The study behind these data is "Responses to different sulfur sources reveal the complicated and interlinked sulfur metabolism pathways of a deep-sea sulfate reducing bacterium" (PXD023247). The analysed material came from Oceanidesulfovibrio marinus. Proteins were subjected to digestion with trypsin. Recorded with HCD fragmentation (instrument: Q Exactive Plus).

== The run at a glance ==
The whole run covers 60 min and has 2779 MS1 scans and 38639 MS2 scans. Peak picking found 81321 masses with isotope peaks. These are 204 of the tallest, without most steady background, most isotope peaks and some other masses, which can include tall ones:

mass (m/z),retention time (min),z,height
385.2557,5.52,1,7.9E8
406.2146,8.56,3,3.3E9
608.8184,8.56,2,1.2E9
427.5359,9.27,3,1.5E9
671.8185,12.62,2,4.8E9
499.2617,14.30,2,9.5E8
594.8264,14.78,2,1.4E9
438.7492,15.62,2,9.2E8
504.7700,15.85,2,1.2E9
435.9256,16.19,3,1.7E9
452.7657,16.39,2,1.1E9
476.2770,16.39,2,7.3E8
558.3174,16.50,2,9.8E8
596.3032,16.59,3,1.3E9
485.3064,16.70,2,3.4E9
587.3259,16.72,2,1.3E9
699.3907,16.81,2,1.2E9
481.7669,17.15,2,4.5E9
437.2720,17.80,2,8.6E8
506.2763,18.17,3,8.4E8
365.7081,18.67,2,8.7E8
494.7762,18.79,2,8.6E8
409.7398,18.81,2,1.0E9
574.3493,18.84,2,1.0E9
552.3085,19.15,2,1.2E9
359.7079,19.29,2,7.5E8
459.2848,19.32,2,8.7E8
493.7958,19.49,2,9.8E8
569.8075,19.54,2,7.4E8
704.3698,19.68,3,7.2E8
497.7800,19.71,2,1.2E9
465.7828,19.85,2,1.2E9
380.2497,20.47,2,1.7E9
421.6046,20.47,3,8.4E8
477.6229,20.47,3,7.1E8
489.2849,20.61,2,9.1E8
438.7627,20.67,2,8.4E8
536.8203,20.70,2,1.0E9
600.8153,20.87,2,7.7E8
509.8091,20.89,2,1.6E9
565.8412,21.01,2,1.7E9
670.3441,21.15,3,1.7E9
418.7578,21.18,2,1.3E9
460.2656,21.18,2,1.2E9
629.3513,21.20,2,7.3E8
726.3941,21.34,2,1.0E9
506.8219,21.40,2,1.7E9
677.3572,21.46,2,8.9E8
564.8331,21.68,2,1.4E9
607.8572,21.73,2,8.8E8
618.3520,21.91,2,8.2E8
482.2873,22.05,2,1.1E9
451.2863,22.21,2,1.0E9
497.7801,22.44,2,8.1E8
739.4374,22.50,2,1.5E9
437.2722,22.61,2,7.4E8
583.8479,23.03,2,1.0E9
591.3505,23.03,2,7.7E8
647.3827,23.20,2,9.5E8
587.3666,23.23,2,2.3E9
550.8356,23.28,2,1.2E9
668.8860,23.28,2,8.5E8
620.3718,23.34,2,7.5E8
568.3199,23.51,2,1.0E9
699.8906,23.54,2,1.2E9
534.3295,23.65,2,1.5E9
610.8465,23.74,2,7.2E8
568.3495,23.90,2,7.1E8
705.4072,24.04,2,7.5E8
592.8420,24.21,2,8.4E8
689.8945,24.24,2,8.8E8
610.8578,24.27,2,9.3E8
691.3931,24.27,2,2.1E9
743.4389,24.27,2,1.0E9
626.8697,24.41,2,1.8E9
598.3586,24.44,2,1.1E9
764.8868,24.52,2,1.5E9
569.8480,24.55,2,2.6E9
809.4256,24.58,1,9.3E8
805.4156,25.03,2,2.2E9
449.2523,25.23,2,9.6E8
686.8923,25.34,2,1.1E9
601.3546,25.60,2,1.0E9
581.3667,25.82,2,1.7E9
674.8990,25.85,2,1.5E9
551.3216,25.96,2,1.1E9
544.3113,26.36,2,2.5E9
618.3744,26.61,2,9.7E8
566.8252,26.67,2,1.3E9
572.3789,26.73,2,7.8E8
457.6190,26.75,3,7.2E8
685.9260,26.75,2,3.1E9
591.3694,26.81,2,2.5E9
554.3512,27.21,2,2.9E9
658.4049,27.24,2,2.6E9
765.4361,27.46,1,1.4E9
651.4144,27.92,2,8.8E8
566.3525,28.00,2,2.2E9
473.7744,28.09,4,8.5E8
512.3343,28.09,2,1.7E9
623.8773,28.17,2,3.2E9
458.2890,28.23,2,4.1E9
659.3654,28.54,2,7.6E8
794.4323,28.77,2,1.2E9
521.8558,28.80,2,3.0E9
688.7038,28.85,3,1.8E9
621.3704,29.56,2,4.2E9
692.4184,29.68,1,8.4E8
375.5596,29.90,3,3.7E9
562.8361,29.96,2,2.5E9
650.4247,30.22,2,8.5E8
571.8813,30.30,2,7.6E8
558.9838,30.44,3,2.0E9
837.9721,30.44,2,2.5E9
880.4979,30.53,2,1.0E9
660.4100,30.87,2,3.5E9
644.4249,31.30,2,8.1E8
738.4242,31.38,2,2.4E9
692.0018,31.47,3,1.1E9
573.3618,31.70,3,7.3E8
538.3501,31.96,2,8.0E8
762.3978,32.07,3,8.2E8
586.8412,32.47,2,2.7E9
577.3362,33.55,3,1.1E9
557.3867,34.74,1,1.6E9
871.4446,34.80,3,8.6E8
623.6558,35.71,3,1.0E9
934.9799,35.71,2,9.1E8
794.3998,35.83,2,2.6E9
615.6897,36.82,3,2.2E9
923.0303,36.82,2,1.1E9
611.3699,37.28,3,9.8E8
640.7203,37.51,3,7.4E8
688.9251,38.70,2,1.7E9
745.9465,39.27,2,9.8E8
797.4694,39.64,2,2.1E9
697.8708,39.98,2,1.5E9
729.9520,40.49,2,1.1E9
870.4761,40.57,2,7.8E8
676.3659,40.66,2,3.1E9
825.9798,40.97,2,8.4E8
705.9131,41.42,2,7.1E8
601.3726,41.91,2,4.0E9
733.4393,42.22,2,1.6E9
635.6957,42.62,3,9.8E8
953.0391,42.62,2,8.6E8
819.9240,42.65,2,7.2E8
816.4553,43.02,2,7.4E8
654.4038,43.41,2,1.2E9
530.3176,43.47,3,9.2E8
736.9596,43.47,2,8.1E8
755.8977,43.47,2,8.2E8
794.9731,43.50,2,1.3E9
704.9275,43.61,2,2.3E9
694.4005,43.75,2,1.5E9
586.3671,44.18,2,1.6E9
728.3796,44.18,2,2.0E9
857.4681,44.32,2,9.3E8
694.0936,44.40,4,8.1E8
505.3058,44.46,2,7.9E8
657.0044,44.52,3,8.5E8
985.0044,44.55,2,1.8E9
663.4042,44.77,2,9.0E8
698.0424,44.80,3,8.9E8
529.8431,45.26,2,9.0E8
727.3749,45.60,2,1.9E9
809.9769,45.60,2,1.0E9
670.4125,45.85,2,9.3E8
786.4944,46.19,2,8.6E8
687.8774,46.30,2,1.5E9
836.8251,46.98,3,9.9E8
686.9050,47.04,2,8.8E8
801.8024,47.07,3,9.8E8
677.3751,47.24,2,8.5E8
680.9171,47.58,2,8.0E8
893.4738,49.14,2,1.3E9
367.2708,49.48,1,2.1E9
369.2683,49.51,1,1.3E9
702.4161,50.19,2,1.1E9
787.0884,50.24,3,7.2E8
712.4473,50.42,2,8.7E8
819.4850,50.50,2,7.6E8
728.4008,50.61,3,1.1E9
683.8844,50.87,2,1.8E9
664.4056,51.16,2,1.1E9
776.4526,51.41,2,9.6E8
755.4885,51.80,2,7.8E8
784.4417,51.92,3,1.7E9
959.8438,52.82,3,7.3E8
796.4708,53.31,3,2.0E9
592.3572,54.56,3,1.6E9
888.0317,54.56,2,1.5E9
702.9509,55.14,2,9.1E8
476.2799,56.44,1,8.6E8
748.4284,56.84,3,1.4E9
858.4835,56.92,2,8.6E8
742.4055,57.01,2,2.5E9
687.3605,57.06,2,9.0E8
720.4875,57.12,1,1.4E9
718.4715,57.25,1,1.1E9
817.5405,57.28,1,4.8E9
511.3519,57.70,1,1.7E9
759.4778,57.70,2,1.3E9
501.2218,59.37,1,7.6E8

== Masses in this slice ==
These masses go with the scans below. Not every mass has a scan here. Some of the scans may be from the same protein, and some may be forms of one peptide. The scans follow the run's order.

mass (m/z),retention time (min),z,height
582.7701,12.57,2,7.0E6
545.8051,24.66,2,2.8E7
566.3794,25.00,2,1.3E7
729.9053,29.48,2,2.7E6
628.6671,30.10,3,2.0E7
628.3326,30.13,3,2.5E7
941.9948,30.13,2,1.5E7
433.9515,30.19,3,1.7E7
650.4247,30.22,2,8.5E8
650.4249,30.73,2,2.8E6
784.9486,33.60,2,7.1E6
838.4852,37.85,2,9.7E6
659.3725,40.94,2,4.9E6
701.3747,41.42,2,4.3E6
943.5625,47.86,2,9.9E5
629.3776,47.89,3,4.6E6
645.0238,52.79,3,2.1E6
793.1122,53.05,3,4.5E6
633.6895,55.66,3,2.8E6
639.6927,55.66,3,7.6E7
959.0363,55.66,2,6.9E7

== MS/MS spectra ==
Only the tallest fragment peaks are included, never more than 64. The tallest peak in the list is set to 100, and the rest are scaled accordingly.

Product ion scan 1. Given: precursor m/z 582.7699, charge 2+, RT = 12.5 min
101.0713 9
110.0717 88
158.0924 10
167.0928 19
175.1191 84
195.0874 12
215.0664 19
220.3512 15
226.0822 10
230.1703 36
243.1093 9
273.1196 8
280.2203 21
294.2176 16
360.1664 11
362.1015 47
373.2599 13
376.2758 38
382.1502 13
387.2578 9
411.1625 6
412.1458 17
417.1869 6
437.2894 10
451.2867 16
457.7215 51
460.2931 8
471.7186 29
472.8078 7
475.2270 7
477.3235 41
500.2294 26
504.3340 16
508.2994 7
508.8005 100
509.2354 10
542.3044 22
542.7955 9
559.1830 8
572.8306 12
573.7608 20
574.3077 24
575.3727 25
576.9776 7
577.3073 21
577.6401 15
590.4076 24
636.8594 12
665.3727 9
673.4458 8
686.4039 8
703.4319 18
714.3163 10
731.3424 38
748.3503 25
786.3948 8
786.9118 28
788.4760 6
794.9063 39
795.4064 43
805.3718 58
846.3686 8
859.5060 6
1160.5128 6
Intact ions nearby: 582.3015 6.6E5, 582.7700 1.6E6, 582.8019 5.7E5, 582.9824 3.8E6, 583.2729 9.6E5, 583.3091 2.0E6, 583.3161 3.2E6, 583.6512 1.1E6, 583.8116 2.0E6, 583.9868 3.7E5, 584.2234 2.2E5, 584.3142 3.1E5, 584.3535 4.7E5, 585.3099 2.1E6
Peaks accounted for:
360.1664,y3
417.1869,y4
748.3503,b4
805.3718,b5
471.7186,b6(2+)
500.2294,b7(2+)
573.7608,parent-18(2+)
101.0713,immonium Q
110.0717,immonium H
230.1703,tag ion
Leading candidate: [TMT6plex]-C[Carbamidomethyl]QTEGHGF [weak]
Source protein: 2-oxoglutarate oxidoreductase (DQK91_04190, A0A6P1ZN89), if the peptide is right

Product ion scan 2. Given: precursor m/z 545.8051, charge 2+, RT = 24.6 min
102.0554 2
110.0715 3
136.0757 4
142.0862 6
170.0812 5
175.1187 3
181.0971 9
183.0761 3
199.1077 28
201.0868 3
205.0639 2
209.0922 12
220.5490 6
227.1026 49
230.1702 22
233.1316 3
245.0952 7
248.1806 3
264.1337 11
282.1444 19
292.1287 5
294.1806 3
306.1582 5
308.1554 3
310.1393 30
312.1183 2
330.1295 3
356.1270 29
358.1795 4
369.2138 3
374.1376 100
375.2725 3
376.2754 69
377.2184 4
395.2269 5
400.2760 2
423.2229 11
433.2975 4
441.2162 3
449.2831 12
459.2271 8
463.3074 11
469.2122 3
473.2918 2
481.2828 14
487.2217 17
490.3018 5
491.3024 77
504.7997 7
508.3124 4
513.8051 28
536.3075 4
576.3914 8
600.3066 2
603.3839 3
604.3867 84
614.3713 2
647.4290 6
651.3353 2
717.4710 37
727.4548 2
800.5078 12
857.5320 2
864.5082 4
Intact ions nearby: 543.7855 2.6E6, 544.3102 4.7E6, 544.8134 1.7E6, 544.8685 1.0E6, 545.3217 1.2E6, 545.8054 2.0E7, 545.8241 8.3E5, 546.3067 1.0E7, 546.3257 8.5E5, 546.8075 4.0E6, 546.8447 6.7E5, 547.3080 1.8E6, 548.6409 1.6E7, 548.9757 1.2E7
Peaks accounted for: none made
Leading candidate: unknown

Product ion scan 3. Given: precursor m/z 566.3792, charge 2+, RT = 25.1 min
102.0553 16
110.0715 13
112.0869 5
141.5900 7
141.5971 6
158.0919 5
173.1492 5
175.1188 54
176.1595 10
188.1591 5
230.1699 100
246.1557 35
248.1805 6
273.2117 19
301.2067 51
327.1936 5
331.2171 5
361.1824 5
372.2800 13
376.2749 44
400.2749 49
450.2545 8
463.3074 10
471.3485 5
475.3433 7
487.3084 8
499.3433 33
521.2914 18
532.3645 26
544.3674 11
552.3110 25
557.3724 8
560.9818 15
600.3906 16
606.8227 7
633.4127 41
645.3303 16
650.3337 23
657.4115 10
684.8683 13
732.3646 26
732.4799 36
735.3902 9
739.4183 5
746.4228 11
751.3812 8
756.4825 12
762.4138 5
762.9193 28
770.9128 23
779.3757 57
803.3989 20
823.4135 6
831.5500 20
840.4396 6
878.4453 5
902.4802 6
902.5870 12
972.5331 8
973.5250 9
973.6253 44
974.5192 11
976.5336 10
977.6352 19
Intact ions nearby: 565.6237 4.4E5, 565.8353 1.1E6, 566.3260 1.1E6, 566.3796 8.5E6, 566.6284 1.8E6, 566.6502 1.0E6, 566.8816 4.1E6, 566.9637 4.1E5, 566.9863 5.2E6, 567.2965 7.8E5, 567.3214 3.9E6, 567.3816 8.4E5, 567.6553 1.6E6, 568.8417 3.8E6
Peaks accounted for:
376.2749,y1
475.3433,y2
532.3645,y3
633.4127,y4
732.4799,y5
831.5500,y6
301.2067,b1
400.2749,b2
499.3433,b3
600.3906,b4
657.4115,b5
756.4825,b6
273.2117,a1
372.2800,a2
471.3485,a3
557.3724,parent-18(2+)
230.1699,tag ion
Leading candidate: [TMT6plex]-AVVTGVK[TMT6plex] [very strong]
Source protein: 2-oxoglutarate oxidoreductase (DQK91_04190, A0A6P1ZN89)

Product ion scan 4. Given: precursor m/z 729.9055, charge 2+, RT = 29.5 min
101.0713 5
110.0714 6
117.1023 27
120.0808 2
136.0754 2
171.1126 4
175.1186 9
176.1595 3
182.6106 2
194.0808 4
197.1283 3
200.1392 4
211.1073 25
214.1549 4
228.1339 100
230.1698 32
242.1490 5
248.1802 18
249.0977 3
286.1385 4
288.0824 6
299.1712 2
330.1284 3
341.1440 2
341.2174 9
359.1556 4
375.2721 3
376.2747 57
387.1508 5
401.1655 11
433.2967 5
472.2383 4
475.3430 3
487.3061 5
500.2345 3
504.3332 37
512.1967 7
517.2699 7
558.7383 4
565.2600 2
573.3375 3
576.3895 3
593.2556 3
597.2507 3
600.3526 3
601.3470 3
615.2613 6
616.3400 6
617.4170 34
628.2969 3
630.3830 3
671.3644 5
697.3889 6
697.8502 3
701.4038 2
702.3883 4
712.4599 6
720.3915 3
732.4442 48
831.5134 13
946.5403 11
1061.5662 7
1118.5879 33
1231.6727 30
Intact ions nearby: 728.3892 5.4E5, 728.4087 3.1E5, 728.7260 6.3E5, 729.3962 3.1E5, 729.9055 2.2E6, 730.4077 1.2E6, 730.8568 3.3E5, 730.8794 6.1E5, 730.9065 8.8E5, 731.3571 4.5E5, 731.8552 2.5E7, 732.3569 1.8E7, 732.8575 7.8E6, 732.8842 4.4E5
Peaks accounted for:
376.2747,y1
504.3332,y2
617.4170,y3
732.4442,y4
831.5134,y5
946.5403,y6
1061.5662,y7
1118.5879,y8
1231.6727,y9
616.3400,y9(2+)
228.1339,b2
341.2174,b3
628.2969,b6
487.3061,y2-17
671.3644,y10-18(2+)
211.1073,b2-17
200.1392,a2
171.1126,int. LG
214.1549,int. QL-28
242.1490,int. QL
286.1385,int. LGD
288.0824,int. GDD
299.1712,int. QLG
330.1284,int. DDV
387.1508,int. GDDV
401.1655,int. LGDD
101.0713,immonium Q
230.1698,tag ion
Leading candidate: VQLGDDVDLQK[TMT6plex] [very strong]
Source protein: ATP-dependent zinc metalloprotease FtsH (ftsH, A0A6P1ZDY7)

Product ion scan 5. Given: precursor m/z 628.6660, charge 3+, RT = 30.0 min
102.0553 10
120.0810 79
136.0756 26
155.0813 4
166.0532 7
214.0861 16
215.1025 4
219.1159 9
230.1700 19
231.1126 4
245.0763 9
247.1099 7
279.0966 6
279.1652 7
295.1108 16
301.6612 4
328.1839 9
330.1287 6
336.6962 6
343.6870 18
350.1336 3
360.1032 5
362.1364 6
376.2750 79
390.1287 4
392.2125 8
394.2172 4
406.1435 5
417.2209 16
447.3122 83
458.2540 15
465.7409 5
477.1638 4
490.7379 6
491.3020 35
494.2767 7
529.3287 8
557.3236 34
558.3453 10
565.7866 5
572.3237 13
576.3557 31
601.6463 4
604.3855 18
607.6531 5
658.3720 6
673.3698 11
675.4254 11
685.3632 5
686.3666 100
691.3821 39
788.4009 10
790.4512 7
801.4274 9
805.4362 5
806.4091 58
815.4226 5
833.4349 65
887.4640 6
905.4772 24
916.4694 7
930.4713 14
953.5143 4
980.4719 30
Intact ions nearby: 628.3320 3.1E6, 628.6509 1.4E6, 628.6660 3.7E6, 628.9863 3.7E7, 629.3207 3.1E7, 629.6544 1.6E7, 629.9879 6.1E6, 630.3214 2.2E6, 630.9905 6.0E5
Peaks accounted for:
376.2750,y1
491.3020,y2
604.3855,y3
675.4254,y4
790.4512,y5
953.5143,y6
572.3237,b3
673.3698,b4
801.4274,b5
930.4713,b6
350.1336,int. YDA
102.0553,immonium E
136.0756,immonium Y
230.1700,tag ion
Leading candidate: [TMT6plex]-EVNTQEYDALDK[TMT6plex] as its M+1 isotope [very strong]
Source protein: Thioredoxin (DQK91_05305, A0A6P1ZKG0)

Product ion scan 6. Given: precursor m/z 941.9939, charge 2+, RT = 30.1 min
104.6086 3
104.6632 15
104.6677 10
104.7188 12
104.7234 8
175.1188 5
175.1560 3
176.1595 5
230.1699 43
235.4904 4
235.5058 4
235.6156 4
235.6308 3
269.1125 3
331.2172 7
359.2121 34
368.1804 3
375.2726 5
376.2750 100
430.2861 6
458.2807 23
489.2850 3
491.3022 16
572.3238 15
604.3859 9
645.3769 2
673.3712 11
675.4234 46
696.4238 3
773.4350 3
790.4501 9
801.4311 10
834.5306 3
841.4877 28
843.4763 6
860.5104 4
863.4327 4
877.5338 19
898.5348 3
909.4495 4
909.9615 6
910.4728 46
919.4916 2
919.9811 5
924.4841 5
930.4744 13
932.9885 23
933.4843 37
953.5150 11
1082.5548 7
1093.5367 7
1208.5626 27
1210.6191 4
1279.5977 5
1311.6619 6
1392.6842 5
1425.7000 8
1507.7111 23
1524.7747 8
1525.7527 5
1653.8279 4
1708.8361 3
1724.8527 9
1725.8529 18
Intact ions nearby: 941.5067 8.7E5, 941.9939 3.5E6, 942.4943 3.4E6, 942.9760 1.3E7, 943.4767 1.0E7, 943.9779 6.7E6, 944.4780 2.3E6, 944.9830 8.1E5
Peaks accounted for:
376.2750,y1
491.3022,y2
604.3859,y3
675.4234,y4
790.4501,y5
953.5150,y6
1082.5548,y7
1210.6191,y8
1311.6619,y9
1425.7000,y10
1524.7747,y11
359.2121,b1
458.2807,b2
572.3238,b3
673.3712,b4
801.4311,b5
930.4744,b6
1093.5367,b7
1208.5626,b8
1279.5977,b9
1392.6842,b10
1507.7111,b11
331.2172,a1
430.2861,a2
645.3769,a4
773.4350,a5
932.9885,parent-18(2+)
933.4843,parent-17(2+)
230.1699,tag ion
Leading candidate: [TMT6plex]-EVNTQEYDALDK[TMT6plex] [very strong]
Source protein: Thioredoxin (DQK91_05305, A0A6P1ZKG0)

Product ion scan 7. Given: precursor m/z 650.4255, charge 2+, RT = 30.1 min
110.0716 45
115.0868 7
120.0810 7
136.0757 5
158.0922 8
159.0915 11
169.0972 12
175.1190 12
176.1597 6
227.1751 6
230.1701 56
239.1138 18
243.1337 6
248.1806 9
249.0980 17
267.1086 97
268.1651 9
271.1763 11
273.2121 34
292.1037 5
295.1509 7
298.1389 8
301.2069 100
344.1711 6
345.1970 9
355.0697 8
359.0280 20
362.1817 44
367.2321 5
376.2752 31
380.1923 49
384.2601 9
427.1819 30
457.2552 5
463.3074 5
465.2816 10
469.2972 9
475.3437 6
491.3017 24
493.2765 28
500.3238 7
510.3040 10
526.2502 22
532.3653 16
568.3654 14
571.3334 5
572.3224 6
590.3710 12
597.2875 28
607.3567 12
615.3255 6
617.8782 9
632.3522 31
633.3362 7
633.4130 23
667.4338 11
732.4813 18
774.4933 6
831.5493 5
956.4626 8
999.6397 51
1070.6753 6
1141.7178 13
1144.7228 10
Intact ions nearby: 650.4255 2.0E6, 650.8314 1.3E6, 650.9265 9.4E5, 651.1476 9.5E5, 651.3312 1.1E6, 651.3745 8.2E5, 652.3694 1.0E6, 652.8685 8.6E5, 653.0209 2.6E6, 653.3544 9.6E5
Compared with scan 3, this peptide measures about 168.09 Da heavier. The peaks in common include scan 3's b1, y1, y2, y3, y4, y5 and y6. Moved by the same mass: that scan's b2 to 568.3654 (b4 here), b3 to 667.4338 (b5 here).
Peaks accounted for:
376.2752,y1
475.3437,y2
532.3653,y3
633.4130,y4
732.4813,y5
831.5493,y6
999.6397,y8
500.3238,y8(2+)
301.2069,b1
469.2972,b3
568.3654,b4
667.4338,b5
273.2121,a1
268.1651,int. PAV
367.2321,int. PAVV
230.1701,tag ion
Leading candidate: [TMT6plex]-APAVVTGVK[TMT6plex] [very strong]
Source protein: 2-oxoglutarate oxidoreductase (DQK91_04190, A0A6P1ZN89)

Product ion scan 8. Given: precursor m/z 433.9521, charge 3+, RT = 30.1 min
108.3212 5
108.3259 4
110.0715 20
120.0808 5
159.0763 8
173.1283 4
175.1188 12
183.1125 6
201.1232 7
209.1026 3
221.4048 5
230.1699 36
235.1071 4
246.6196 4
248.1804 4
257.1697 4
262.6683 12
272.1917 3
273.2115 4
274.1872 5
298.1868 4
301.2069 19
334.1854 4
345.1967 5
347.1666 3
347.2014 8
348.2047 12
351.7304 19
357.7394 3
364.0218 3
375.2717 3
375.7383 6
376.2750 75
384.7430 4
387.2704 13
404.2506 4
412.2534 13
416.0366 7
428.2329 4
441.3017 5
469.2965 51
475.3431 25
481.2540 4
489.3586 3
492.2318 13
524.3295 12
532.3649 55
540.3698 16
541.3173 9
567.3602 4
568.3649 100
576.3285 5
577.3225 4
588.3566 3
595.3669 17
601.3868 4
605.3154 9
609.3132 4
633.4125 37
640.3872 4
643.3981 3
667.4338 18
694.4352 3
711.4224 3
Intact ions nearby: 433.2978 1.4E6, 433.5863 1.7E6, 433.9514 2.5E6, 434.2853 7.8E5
Same neutral mass as scan 7, at another charge and at about the same time. The peaks in common include scan 7's b1, b3, b4, b5, y1, y2, y3 and y4.
Peaks accounted for:
376.2750,y1
475.3431,y2
532.3649,y3
633.4125,y4
301.2069,b1
469.2965,b3
568.3649,b4
667.4338,b5
357.7394,y5-18(2+)
273.2115,a1
441.3017,a3
540.3698,a4
159.0763,int. TG
173.1283,int. VT-28
183.1125,int. VT-18
201.1232,int. VT
230.1699,tag ion
Leading candidate: [TMT6plex]-APAVVTGVK[TMT6plex] [very strong]
Source protein: 2-oxoglutarate oxidoreductase (DQK91_04190, A0A6P1ZN89)
Looks chimeric with: [TMT6plex]-DM[Oxidation]LVAHLVR (3+), giving y1 175.1188, y2 274.1872, y3 387.2704, b2 492.2318, y4 524.3295, y5 595.3669, b3 605.3154, y6 694.4352

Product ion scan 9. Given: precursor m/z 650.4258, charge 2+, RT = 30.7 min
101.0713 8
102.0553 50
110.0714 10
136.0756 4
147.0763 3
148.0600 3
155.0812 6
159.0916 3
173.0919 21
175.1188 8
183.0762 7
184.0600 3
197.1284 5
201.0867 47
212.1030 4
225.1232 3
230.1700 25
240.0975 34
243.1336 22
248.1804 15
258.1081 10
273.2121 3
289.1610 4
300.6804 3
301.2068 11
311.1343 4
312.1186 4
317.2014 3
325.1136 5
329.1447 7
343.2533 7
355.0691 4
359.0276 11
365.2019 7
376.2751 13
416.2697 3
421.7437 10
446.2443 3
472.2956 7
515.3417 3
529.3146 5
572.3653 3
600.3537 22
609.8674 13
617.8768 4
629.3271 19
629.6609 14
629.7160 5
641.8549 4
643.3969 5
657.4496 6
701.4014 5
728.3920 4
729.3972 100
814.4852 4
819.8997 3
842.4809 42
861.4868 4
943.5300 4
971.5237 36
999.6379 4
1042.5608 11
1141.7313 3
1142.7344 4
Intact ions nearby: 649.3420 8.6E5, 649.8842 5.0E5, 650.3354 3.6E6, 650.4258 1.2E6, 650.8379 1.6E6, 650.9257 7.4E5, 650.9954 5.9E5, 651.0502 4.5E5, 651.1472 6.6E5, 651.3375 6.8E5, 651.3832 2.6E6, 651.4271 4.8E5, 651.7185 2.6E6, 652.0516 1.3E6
The same precursor as scan 7. Shared peaks include that scan's b1, y1 and y8.
Peaks accounted for:
376.2751,y1
999.6379,y8
301.2068,b1
515.3417,y3-17
273.2121,a1
230.1700,tag ion
Leading candidate: [TMT6plex]-APAVVTGVK[TMT6plex] [strong]
Source protein: 2-oxoglutarate oxidoreductase (DQK91_04190, A0A6P1ZN89)

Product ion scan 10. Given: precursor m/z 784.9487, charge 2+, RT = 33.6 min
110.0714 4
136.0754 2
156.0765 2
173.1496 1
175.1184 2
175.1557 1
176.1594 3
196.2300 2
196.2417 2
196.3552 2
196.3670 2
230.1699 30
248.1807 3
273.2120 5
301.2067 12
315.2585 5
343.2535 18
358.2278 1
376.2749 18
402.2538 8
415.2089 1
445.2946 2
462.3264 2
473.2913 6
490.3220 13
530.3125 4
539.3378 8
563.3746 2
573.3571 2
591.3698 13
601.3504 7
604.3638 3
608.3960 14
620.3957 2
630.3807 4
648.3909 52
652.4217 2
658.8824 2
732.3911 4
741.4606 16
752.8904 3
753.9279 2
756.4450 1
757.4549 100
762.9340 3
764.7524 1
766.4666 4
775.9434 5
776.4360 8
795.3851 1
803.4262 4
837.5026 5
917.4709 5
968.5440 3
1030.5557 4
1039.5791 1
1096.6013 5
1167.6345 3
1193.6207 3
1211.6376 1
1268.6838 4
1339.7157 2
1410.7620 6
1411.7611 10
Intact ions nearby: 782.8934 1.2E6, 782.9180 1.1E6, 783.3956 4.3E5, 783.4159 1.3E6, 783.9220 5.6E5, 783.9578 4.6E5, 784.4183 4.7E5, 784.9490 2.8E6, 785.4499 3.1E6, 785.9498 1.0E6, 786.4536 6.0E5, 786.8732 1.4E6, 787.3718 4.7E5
Peaks accounted for:
376.2749,y1
539.3378,y2
652.4217,y3
766.4666,y4
837.5026,y5
968.5440,y6
1039.5791,y7
1096.6013,y8
1167.6345,y9
1268.6838,y10
301.2067,b1
402.2538,b2
473.2913,b3
530.3125,b4
601.3504,b5
732.3911,b6
803.4262,b7
917.4709,b8
1030.5557,b9
1193.6207,b10
273.2120,a1
445.2946,a3
573.3571,a5
775.9434,parent-18(2+)
776.4360,parent-17(2+)
136.0754,immonium Y
230.1699,tag ion
Leading candidate: [TMT6plex]-ATAGAMANLYK[TMT6plex] [very strong]
Source protein: Glycosyltransferase family 2 protein (E8L03_01170, A0ABX6NDF1)

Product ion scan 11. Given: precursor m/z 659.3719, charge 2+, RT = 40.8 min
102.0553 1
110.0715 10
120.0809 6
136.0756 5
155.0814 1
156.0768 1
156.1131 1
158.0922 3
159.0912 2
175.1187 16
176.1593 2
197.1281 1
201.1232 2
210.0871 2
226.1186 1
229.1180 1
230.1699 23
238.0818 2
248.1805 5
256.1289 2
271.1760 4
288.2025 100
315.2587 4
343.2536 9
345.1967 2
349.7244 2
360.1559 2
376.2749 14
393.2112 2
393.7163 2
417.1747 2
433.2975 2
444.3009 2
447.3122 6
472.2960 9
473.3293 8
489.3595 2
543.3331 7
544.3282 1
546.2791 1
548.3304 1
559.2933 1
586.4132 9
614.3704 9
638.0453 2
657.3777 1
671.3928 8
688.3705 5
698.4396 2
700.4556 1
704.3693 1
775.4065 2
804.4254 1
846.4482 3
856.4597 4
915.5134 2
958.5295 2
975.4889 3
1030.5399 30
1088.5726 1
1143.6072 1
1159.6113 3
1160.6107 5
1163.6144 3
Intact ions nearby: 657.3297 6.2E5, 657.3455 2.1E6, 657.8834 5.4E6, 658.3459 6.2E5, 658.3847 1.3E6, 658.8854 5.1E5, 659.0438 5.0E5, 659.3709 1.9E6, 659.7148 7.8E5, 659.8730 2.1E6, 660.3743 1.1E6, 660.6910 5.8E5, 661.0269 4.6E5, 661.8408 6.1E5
Peaks accounted for:
175.1187,y1
288.2025,y2
704.3693,y6
775.4065,y7
846.4482,y8
975.4889,y9
343.2536,b1
472.2960,b2
543.3331,b3
614.3704,b4
671.3928,b5
915.5134,b7
1030.5399,b8
158.0922,y1-17
271.1760,y2-17
315.2587,a1
444.3009,a2
155.0814,int. GP
201.1232,int. DI-28
226.1186,int. AGP
229.1180,int. DI
360.1559,int. PFD
417.1747,int. GPFD
102.0553,immonium E
120.0809,immonium F
230.1699,tag ion
Leading candidate: [TMT6plex]-LEAAGPFDIR [very strong]
Source protein: Glycosyltransferase family 2 protein (E8L03_01170, A0ABX6NDF1)

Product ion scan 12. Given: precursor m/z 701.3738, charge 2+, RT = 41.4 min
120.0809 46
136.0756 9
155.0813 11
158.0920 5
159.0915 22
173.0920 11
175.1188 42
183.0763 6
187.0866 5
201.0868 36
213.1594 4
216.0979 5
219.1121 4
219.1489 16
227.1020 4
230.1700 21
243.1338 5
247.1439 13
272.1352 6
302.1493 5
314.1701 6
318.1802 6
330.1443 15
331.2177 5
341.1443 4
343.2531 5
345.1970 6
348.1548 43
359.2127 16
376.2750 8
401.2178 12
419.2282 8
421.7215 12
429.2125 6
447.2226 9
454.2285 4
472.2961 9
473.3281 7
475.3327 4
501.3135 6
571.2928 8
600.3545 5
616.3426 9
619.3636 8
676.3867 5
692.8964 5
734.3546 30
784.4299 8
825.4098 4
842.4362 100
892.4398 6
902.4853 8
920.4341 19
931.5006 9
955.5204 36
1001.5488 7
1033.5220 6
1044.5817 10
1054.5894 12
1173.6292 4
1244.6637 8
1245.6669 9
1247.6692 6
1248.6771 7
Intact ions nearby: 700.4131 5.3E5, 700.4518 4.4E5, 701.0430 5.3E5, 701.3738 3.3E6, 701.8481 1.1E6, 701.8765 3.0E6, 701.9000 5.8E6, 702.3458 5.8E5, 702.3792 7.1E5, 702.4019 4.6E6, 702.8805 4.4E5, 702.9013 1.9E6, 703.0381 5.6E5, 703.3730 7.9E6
Peaks accounted for:
175.1188,y1
616.3426,y5
842.4362,y7
421.7215,y7(2+)
955.5204,y8
1054.5894,y9
201.0868,b2
348.1548,b3
447.2226,b4
158.0920,y1-17
272.1352,y2-18
825.4098,y7-17
183.0763,b2-18
330.1443,b3-18
429.2125,b4-18
173.0920,a2
419.2282,a4
213.1594,int. VL
219.1121,int. AF
219.1489,int. FV-28
227.1020,int. PE
247.1439,int. FV
318.1802,int. AFV
341.1443,int. PEN
454.2285,int. LPEN
120.0809,immonium F
Leading candidate: EAFVLPENIVDR [very strong]
Source protein: 2-oxoglutarate oxidoreductase (DQK91_04190, A0A6P1ZN89)

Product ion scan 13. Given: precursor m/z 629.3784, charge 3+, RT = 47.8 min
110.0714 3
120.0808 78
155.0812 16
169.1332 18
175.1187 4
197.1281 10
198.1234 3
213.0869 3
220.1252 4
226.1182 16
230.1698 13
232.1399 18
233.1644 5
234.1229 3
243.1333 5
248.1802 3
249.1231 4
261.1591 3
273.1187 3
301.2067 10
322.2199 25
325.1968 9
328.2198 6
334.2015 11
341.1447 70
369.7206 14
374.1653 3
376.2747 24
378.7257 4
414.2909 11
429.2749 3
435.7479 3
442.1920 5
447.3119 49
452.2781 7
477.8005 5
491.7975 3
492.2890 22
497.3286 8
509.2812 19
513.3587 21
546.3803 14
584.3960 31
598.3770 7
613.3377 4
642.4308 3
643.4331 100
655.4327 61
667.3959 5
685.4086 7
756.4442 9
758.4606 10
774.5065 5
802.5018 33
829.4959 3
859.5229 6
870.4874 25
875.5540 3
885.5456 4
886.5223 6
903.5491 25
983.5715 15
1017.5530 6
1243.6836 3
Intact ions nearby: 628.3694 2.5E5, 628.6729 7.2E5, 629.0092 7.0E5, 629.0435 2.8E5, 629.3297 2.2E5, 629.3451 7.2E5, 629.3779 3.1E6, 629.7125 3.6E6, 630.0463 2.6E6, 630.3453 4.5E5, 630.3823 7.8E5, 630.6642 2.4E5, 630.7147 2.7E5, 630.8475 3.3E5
Peaks accounted for:
376.2747,y1
447.3119,y2
546.3803,y3
643.4331,y4
322.2199,y4(2+)
758.4606,y5
829.4959,y6
886.5223,y7
983.5715,y8
492.2890,y8(2+)
301.2067,b1
414.2909,b2
513.3587,b3
584.3960,b4
655.4327,b5
802.5018,b6
903.5491,b7
1243.6836,b11
885.5456,b7-18
774.5065,a6
875.5540,a7
155.0812,int. PG
169.1332,int. PV-28
197.1281,int. PV
213.0869,int. DP
226.1182,int. PGA
249.1231,int. FT
341.1447,int. PGAD
120.0808,immonium F
230.1698,tag ion
Leading candidate: [TMT6plex]-ALVAAFTPGADPVAK[TMT6plex] [very strong]
Source protein: ATP-dependent zinc metalloprotease FtsH (ftsH, A0A6P1ZDY7)

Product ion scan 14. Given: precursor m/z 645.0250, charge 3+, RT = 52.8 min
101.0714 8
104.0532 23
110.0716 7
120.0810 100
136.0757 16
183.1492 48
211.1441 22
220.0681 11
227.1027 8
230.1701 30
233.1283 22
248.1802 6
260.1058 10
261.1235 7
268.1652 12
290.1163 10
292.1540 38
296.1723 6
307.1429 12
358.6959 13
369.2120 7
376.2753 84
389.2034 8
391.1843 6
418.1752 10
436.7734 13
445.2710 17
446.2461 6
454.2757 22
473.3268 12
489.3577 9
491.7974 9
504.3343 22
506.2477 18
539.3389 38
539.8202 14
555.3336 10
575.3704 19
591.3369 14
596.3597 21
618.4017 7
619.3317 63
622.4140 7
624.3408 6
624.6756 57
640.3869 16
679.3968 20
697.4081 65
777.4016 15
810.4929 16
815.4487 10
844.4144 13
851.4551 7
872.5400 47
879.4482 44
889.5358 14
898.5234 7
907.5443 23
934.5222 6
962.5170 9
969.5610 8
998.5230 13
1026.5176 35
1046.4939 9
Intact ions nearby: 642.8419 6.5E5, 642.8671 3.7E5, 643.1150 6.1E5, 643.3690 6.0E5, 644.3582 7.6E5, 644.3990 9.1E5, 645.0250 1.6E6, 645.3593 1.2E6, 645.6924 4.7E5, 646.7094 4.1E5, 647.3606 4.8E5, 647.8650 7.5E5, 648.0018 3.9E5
Peaks accounted for:
376.2753,y1
539.3389,y2
640.3869,y3
697.4081,y4
810.4929,y5
907.5443,y6
454.2757,y6(2+)
506.2477,b2
619.3317,b3
879.4482,b5
1026.5176,b6
679.3968,y4-18
889.5358,y6-18
445.2710,y6-18(2+)
555.3336,b3-64
815.4487,b5-64
962.5170,b6-64
591.3369,a3
851.4551,a5
998.5230,a6
183.1492,int. IP-28
211.1441,int. IP
233.1283,int. PY-28
261.1235,int. PY
268.1652,int. PLG
369.2120,int. PLGT
104.0532,immonium M
120.0810,immonium F
136.0757,immonium Y
230.1701,tag ion
Leading candidate: [TMT6plex]-EM[Oxidation]IPYFPLGTYK[TMT6plex] [very strong]
Source protein: 2-oxoglutarate oxidoreductase (DQK91_04190, A0A6P1ZN89)

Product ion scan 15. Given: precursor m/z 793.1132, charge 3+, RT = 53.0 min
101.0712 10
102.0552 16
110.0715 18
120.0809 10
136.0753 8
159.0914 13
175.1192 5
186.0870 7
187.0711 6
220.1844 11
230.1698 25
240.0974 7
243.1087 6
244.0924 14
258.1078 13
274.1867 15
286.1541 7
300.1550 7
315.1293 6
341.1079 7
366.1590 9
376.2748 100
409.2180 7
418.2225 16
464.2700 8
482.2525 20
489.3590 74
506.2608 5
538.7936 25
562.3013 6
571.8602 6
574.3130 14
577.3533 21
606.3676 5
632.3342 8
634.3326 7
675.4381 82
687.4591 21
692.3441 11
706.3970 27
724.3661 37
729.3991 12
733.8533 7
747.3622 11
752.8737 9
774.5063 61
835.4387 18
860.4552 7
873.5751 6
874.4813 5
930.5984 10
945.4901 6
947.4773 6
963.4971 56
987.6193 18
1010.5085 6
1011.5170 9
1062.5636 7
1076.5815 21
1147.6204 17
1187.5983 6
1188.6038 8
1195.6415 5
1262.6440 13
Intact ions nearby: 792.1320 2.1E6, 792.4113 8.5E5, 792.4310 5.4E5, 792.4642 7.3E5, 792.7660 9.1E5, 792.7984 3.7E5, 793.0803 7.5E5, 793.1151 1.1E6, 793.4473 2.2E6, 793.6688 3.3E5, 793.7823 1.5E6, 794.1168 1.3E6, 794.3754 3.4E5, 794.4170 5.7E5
Peaks accounted for:
376.2748,y1
489.3590,y2
675.4381,y3
774.5063,y4
873.5751,y5
930.5984,y6
987.6193,y7
464.2700,b2
577.3533,b3
706.3970,b4
835.4387,b5
963.4971,b6
1076.5815,b7
1147.6204,b8
1262.6440,b9
945.4901,b6-18
186.0870,int. QG
187.0711,int. AD
240.0974,int. EQ-18
243.1087,int. QGG
244.0924,int. DQ
258.1078,int. EQ
286.1541,int. VW
300.1550,int. LAD
315.1293,int. ADQ
101.0712,immonium Q
102.0552,immonium E
136.0753,immonium Y
159.0914,immonium W
230.1698,tag ion
Leading candidate: [TMT6plex]-AYIEEQLADQGGVVWLK[TMT6plex] [very strong]
Source protein: Glycosyltransferase family 2 protein (E8L03_01170, A0ABX6NDF1)

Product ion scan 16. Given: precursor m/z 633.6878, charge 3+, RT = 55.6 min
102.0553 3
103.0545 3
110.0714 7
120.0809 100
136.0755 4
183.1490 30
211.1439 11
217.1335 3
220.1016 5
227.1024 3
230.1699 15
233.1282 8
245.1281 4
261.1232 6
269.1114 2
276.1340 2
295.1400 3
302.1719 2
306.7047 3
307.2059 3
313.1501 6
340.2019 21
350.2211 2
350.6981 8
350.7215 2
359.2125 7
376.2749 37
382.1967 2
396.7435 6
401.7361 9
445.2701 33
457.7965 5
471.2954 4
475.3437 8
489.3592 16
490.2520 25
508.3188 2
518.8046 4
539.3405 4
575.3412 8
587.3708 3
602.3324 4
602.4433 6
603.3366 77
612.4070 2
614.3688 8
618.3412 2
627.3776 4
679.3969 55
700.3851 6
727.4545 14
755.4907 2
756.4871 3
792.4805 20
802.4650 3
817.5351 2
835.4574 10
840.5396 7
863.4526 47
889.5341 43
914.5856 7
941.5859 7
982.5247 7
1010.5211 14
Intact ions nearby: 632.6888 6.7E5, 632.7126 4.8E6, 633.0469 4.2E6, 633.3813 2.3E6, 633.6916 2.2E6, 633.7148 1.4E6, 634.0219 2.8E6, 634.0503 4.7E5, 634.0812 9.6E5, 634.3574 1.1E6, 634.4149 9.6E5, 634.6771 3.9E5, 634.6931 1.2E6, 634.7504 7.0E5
Peaks accounted for:
376.2749,y1
539.3405,y2
679.3969,y4
340.2019,y4(2+)
792.4805,y5
396.7435,y5(2+)
889.5341,y6
445.2701,y6(2+)
518.8046,y7(2+)
359.2125,b1
490.2520,b2
603.3366,b3
700.3851,b4
863.4526,b5
1010.5211,b6
575.3412,a3
835.4574,a5
982.5247,a6
183.1490,int. IP-28
211.1439,int. IP
217.1335,int. FP-28
233.1282,int. PY-28
245.1281,int. FP
261.1232,int. PY
102.0553,immonium E
120.0809,immonium F
136.0755,immonium Y
230.1699,tag ion
Leading candidate: [TMT6plex]-EMIPYFPLGT[Dehydrated]YK[TMT6plex] [strong]
Source protein: 2-oxoglutarate oxidoreductase (DQK91_04190, A0A6P1ZN89)

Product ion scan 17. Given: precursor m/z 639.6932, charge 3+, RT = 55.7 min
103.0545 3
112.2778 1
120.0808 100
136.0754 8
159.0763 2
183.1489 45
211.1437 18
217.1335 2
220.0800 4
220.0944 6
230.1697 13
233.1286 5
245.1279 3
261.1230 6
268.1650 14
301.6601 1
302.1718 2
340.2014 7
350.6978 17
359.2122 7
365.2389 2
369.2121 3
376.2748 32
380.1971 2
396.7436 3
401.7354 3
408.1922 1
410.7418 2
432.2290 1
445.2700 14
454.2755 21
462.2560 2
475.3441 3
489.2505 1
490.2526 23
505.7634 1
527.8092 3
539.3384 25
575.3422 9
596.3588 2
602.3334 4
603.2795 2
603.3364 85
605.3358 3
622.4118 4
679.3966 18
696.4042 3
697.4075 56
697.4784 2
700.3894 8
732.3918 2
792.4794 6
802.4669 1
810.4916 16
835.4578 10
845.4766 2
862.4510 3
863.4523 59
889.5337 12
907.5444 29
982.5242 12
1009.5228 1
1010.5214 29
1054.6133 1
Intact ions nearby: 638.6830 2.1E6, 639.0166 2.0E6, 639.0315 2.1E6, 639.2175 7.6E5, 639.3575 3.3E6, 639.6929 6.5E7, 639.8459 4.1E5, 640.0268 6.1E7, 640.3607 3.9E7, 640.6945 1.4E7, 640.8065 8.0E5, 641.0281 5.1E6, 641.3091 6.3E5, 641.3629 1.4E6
Against scan 14, this peptide measures about 16.00 Da lighter. The peaks in common include that scan's y1, y2, y4, y5, y6 and y6(2+). Moved by the same mass: scan 14's b2 to 490.2526, b3 to 603.3364, b5 to 863.4523, b6 to 1010.5214.
Peaks accounted for:
376.2748,y1
539.3384,y2
697.4075,y4
810.4916,y5
907.5444,y6
454.2755,y6(2+)
1054.6133,y7
527.8092,y7(2+)
359.2122,b1
490.2526,b2
603.3364,b3
700.3894,b4
863.4523,b5
1010.5214,b6
679.3966,y4-18
340.2014,y4-18(2+)
792.4794,y5-18
396.7436,y5-18(2+)
889.5337,y6-18
445.2700,y6-18(2+)
462.2560,a2
575.3422,a3
835.4578,a5
982.5242,a6
159.0763,int. GT
183.1489,int. IP-28
211.1437,int. IP
217.1335,int. FP-28
233.1286,int. PY-28
245.1279,int. FP
261.1230,int. PY
268.1650,int. PLG
369.2121,int. PLGT
408.1922,int. PYF
120.0808,immonium F
136.0754,immonium Y
230.1697,tag ion
Leading candidate: [TMT6plex]-EMIPYFPLGTYK[TMT6plex] [very strong]
Source protein: 2-oxoglutarate oxidoreductase (DQK91_04190, A0A6P1ZN89)

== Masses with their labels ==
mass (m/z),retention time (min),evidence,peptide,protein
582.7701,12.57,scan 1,[TMT6plex]-C[Carbamidomethyl]QTEGHGF (only a guess),"2-oxoglutarate oxidoreductase (A0A6P1ZN89), if the peptide is right"
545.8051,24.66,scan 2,unknown,-
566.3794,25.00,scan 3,[TMT6plex]-AVVTGVK[TMT6plex],2-oxoglutarate oxidoreductase (A0A6P1ZN89)
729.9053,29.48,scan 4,VQLGDDVDLQK[TMT6plex],ftsH
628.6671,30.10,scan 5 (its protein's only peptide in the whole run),[TMT6plex]-EVNTQEYDALDK[TMT6plex] as its M+1 isotope,Thioredoxin (A0A6P1ZKG0) (rests on one peptide)
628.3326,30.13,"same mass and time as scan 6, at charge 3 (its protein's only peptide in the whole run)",[TMT6plex]-EVNTQEYDALDK[TMT6plex],Thioredoxin (A0A6P1ZKG0) (rests on one peptide)
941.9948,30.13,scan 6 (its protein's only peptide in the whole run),[TMT6plex]-EVNTQEYDALDK[TMT6plex],Thioredoxin (A0A6P1ZKG0) (rests on one peptide)
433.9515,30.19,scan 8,[TMT6plex]-APAVVTGVK[TMT6plex],2-oxoglutarate oxidoreductase (A0A6P1ZN89)
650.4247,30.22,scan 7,[TMT6plex]-APAVVTGVK[TMT6plex],2-oxoglutarate oxidoreductase (A0A6P1ZN89)
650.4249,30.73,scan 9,[TMT6plex]-APAVVTGVK[TMT6plex],2-oxoglutarate oxidoreductase (A0A6P1ZN89)
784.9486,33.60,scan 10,[TMT6plex]-ATAGAMANLYK[TMT6plex],Glycosyltransferase family 2 protein (A0ABX6NDF1)
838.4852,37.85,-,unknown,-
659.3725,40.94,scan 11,[TMT6plex]-LEAAGPFDIR,Glycosyltransferase family 2 protein (A0ABX6NDF1)
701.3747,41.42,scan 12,EAFVLPENIVDR,2-oxoglutarate oxidoreductase (A0A6P1ZN89)
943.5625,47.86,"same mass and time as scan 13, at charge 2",[TMT6plex]-ALVAAFTPGADPVAK[TMT6plex],ftsH
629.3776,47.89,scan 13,[TMT6plex]-ALVAAFTPGADPVAK[TMT6plex],ftsH
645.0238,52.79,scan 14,[TMT6plex]-EM[Oxidation]IPYFPLGTYK[TMT6plex],2-oxoglutarate oxidoreductase (A0A6P1ZN89)
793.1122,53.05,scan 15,[TMT6plex]-AYIEEQLADQGGVVWLK[TMT6plex],Glycosyltransferase family 2 protein (A0ABX6NDF1)
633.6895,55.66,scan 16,[TMT6plex]-EMIPYFPLGT[Dehydrated]YK[TMT6plex],2-oxoglutarate oxidoreductase (A0A6P1ZN89)
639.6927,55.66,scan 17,[TMT6plex]-EMIPYFPLGTYK[TMT6plex],2-oxoglutarate oxidoreductase (A0A6P1ZN89)
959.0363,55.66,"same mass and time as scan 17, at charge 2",[TMT6plex]-EMIPYFPLGTYK[TMT6plex],2-oxoglutarate oxidoreductase (A0A6P1ZN89)

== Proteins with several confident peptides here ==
- Scans 3, 7, 8, 9, 12, 14, 16 and 17: 4 peptides of 2-oxoglutarate oxidoreductase (DQK91_04190, A0A6P1ZN89). These scans cover residues 8-19, 77-85 and 236-247 of its 250 residues. Scan 1 may belong here too.
- Scans 4 and 13: 2 peptides of ATP-dependent zinc metalloprotease FtsH (ftsH, A0A6P1ZDY7). These scans cover residues 361-371 and 442-456 of its 652 residues.
- Scans 10, 11 and 15: 3 peptides of Glycosyltransferase family 2 protein (E8L03_01170, A0ABX6NDF1). These scans cover residues 122-138, 458-467 and 513-523 of its 563 residues.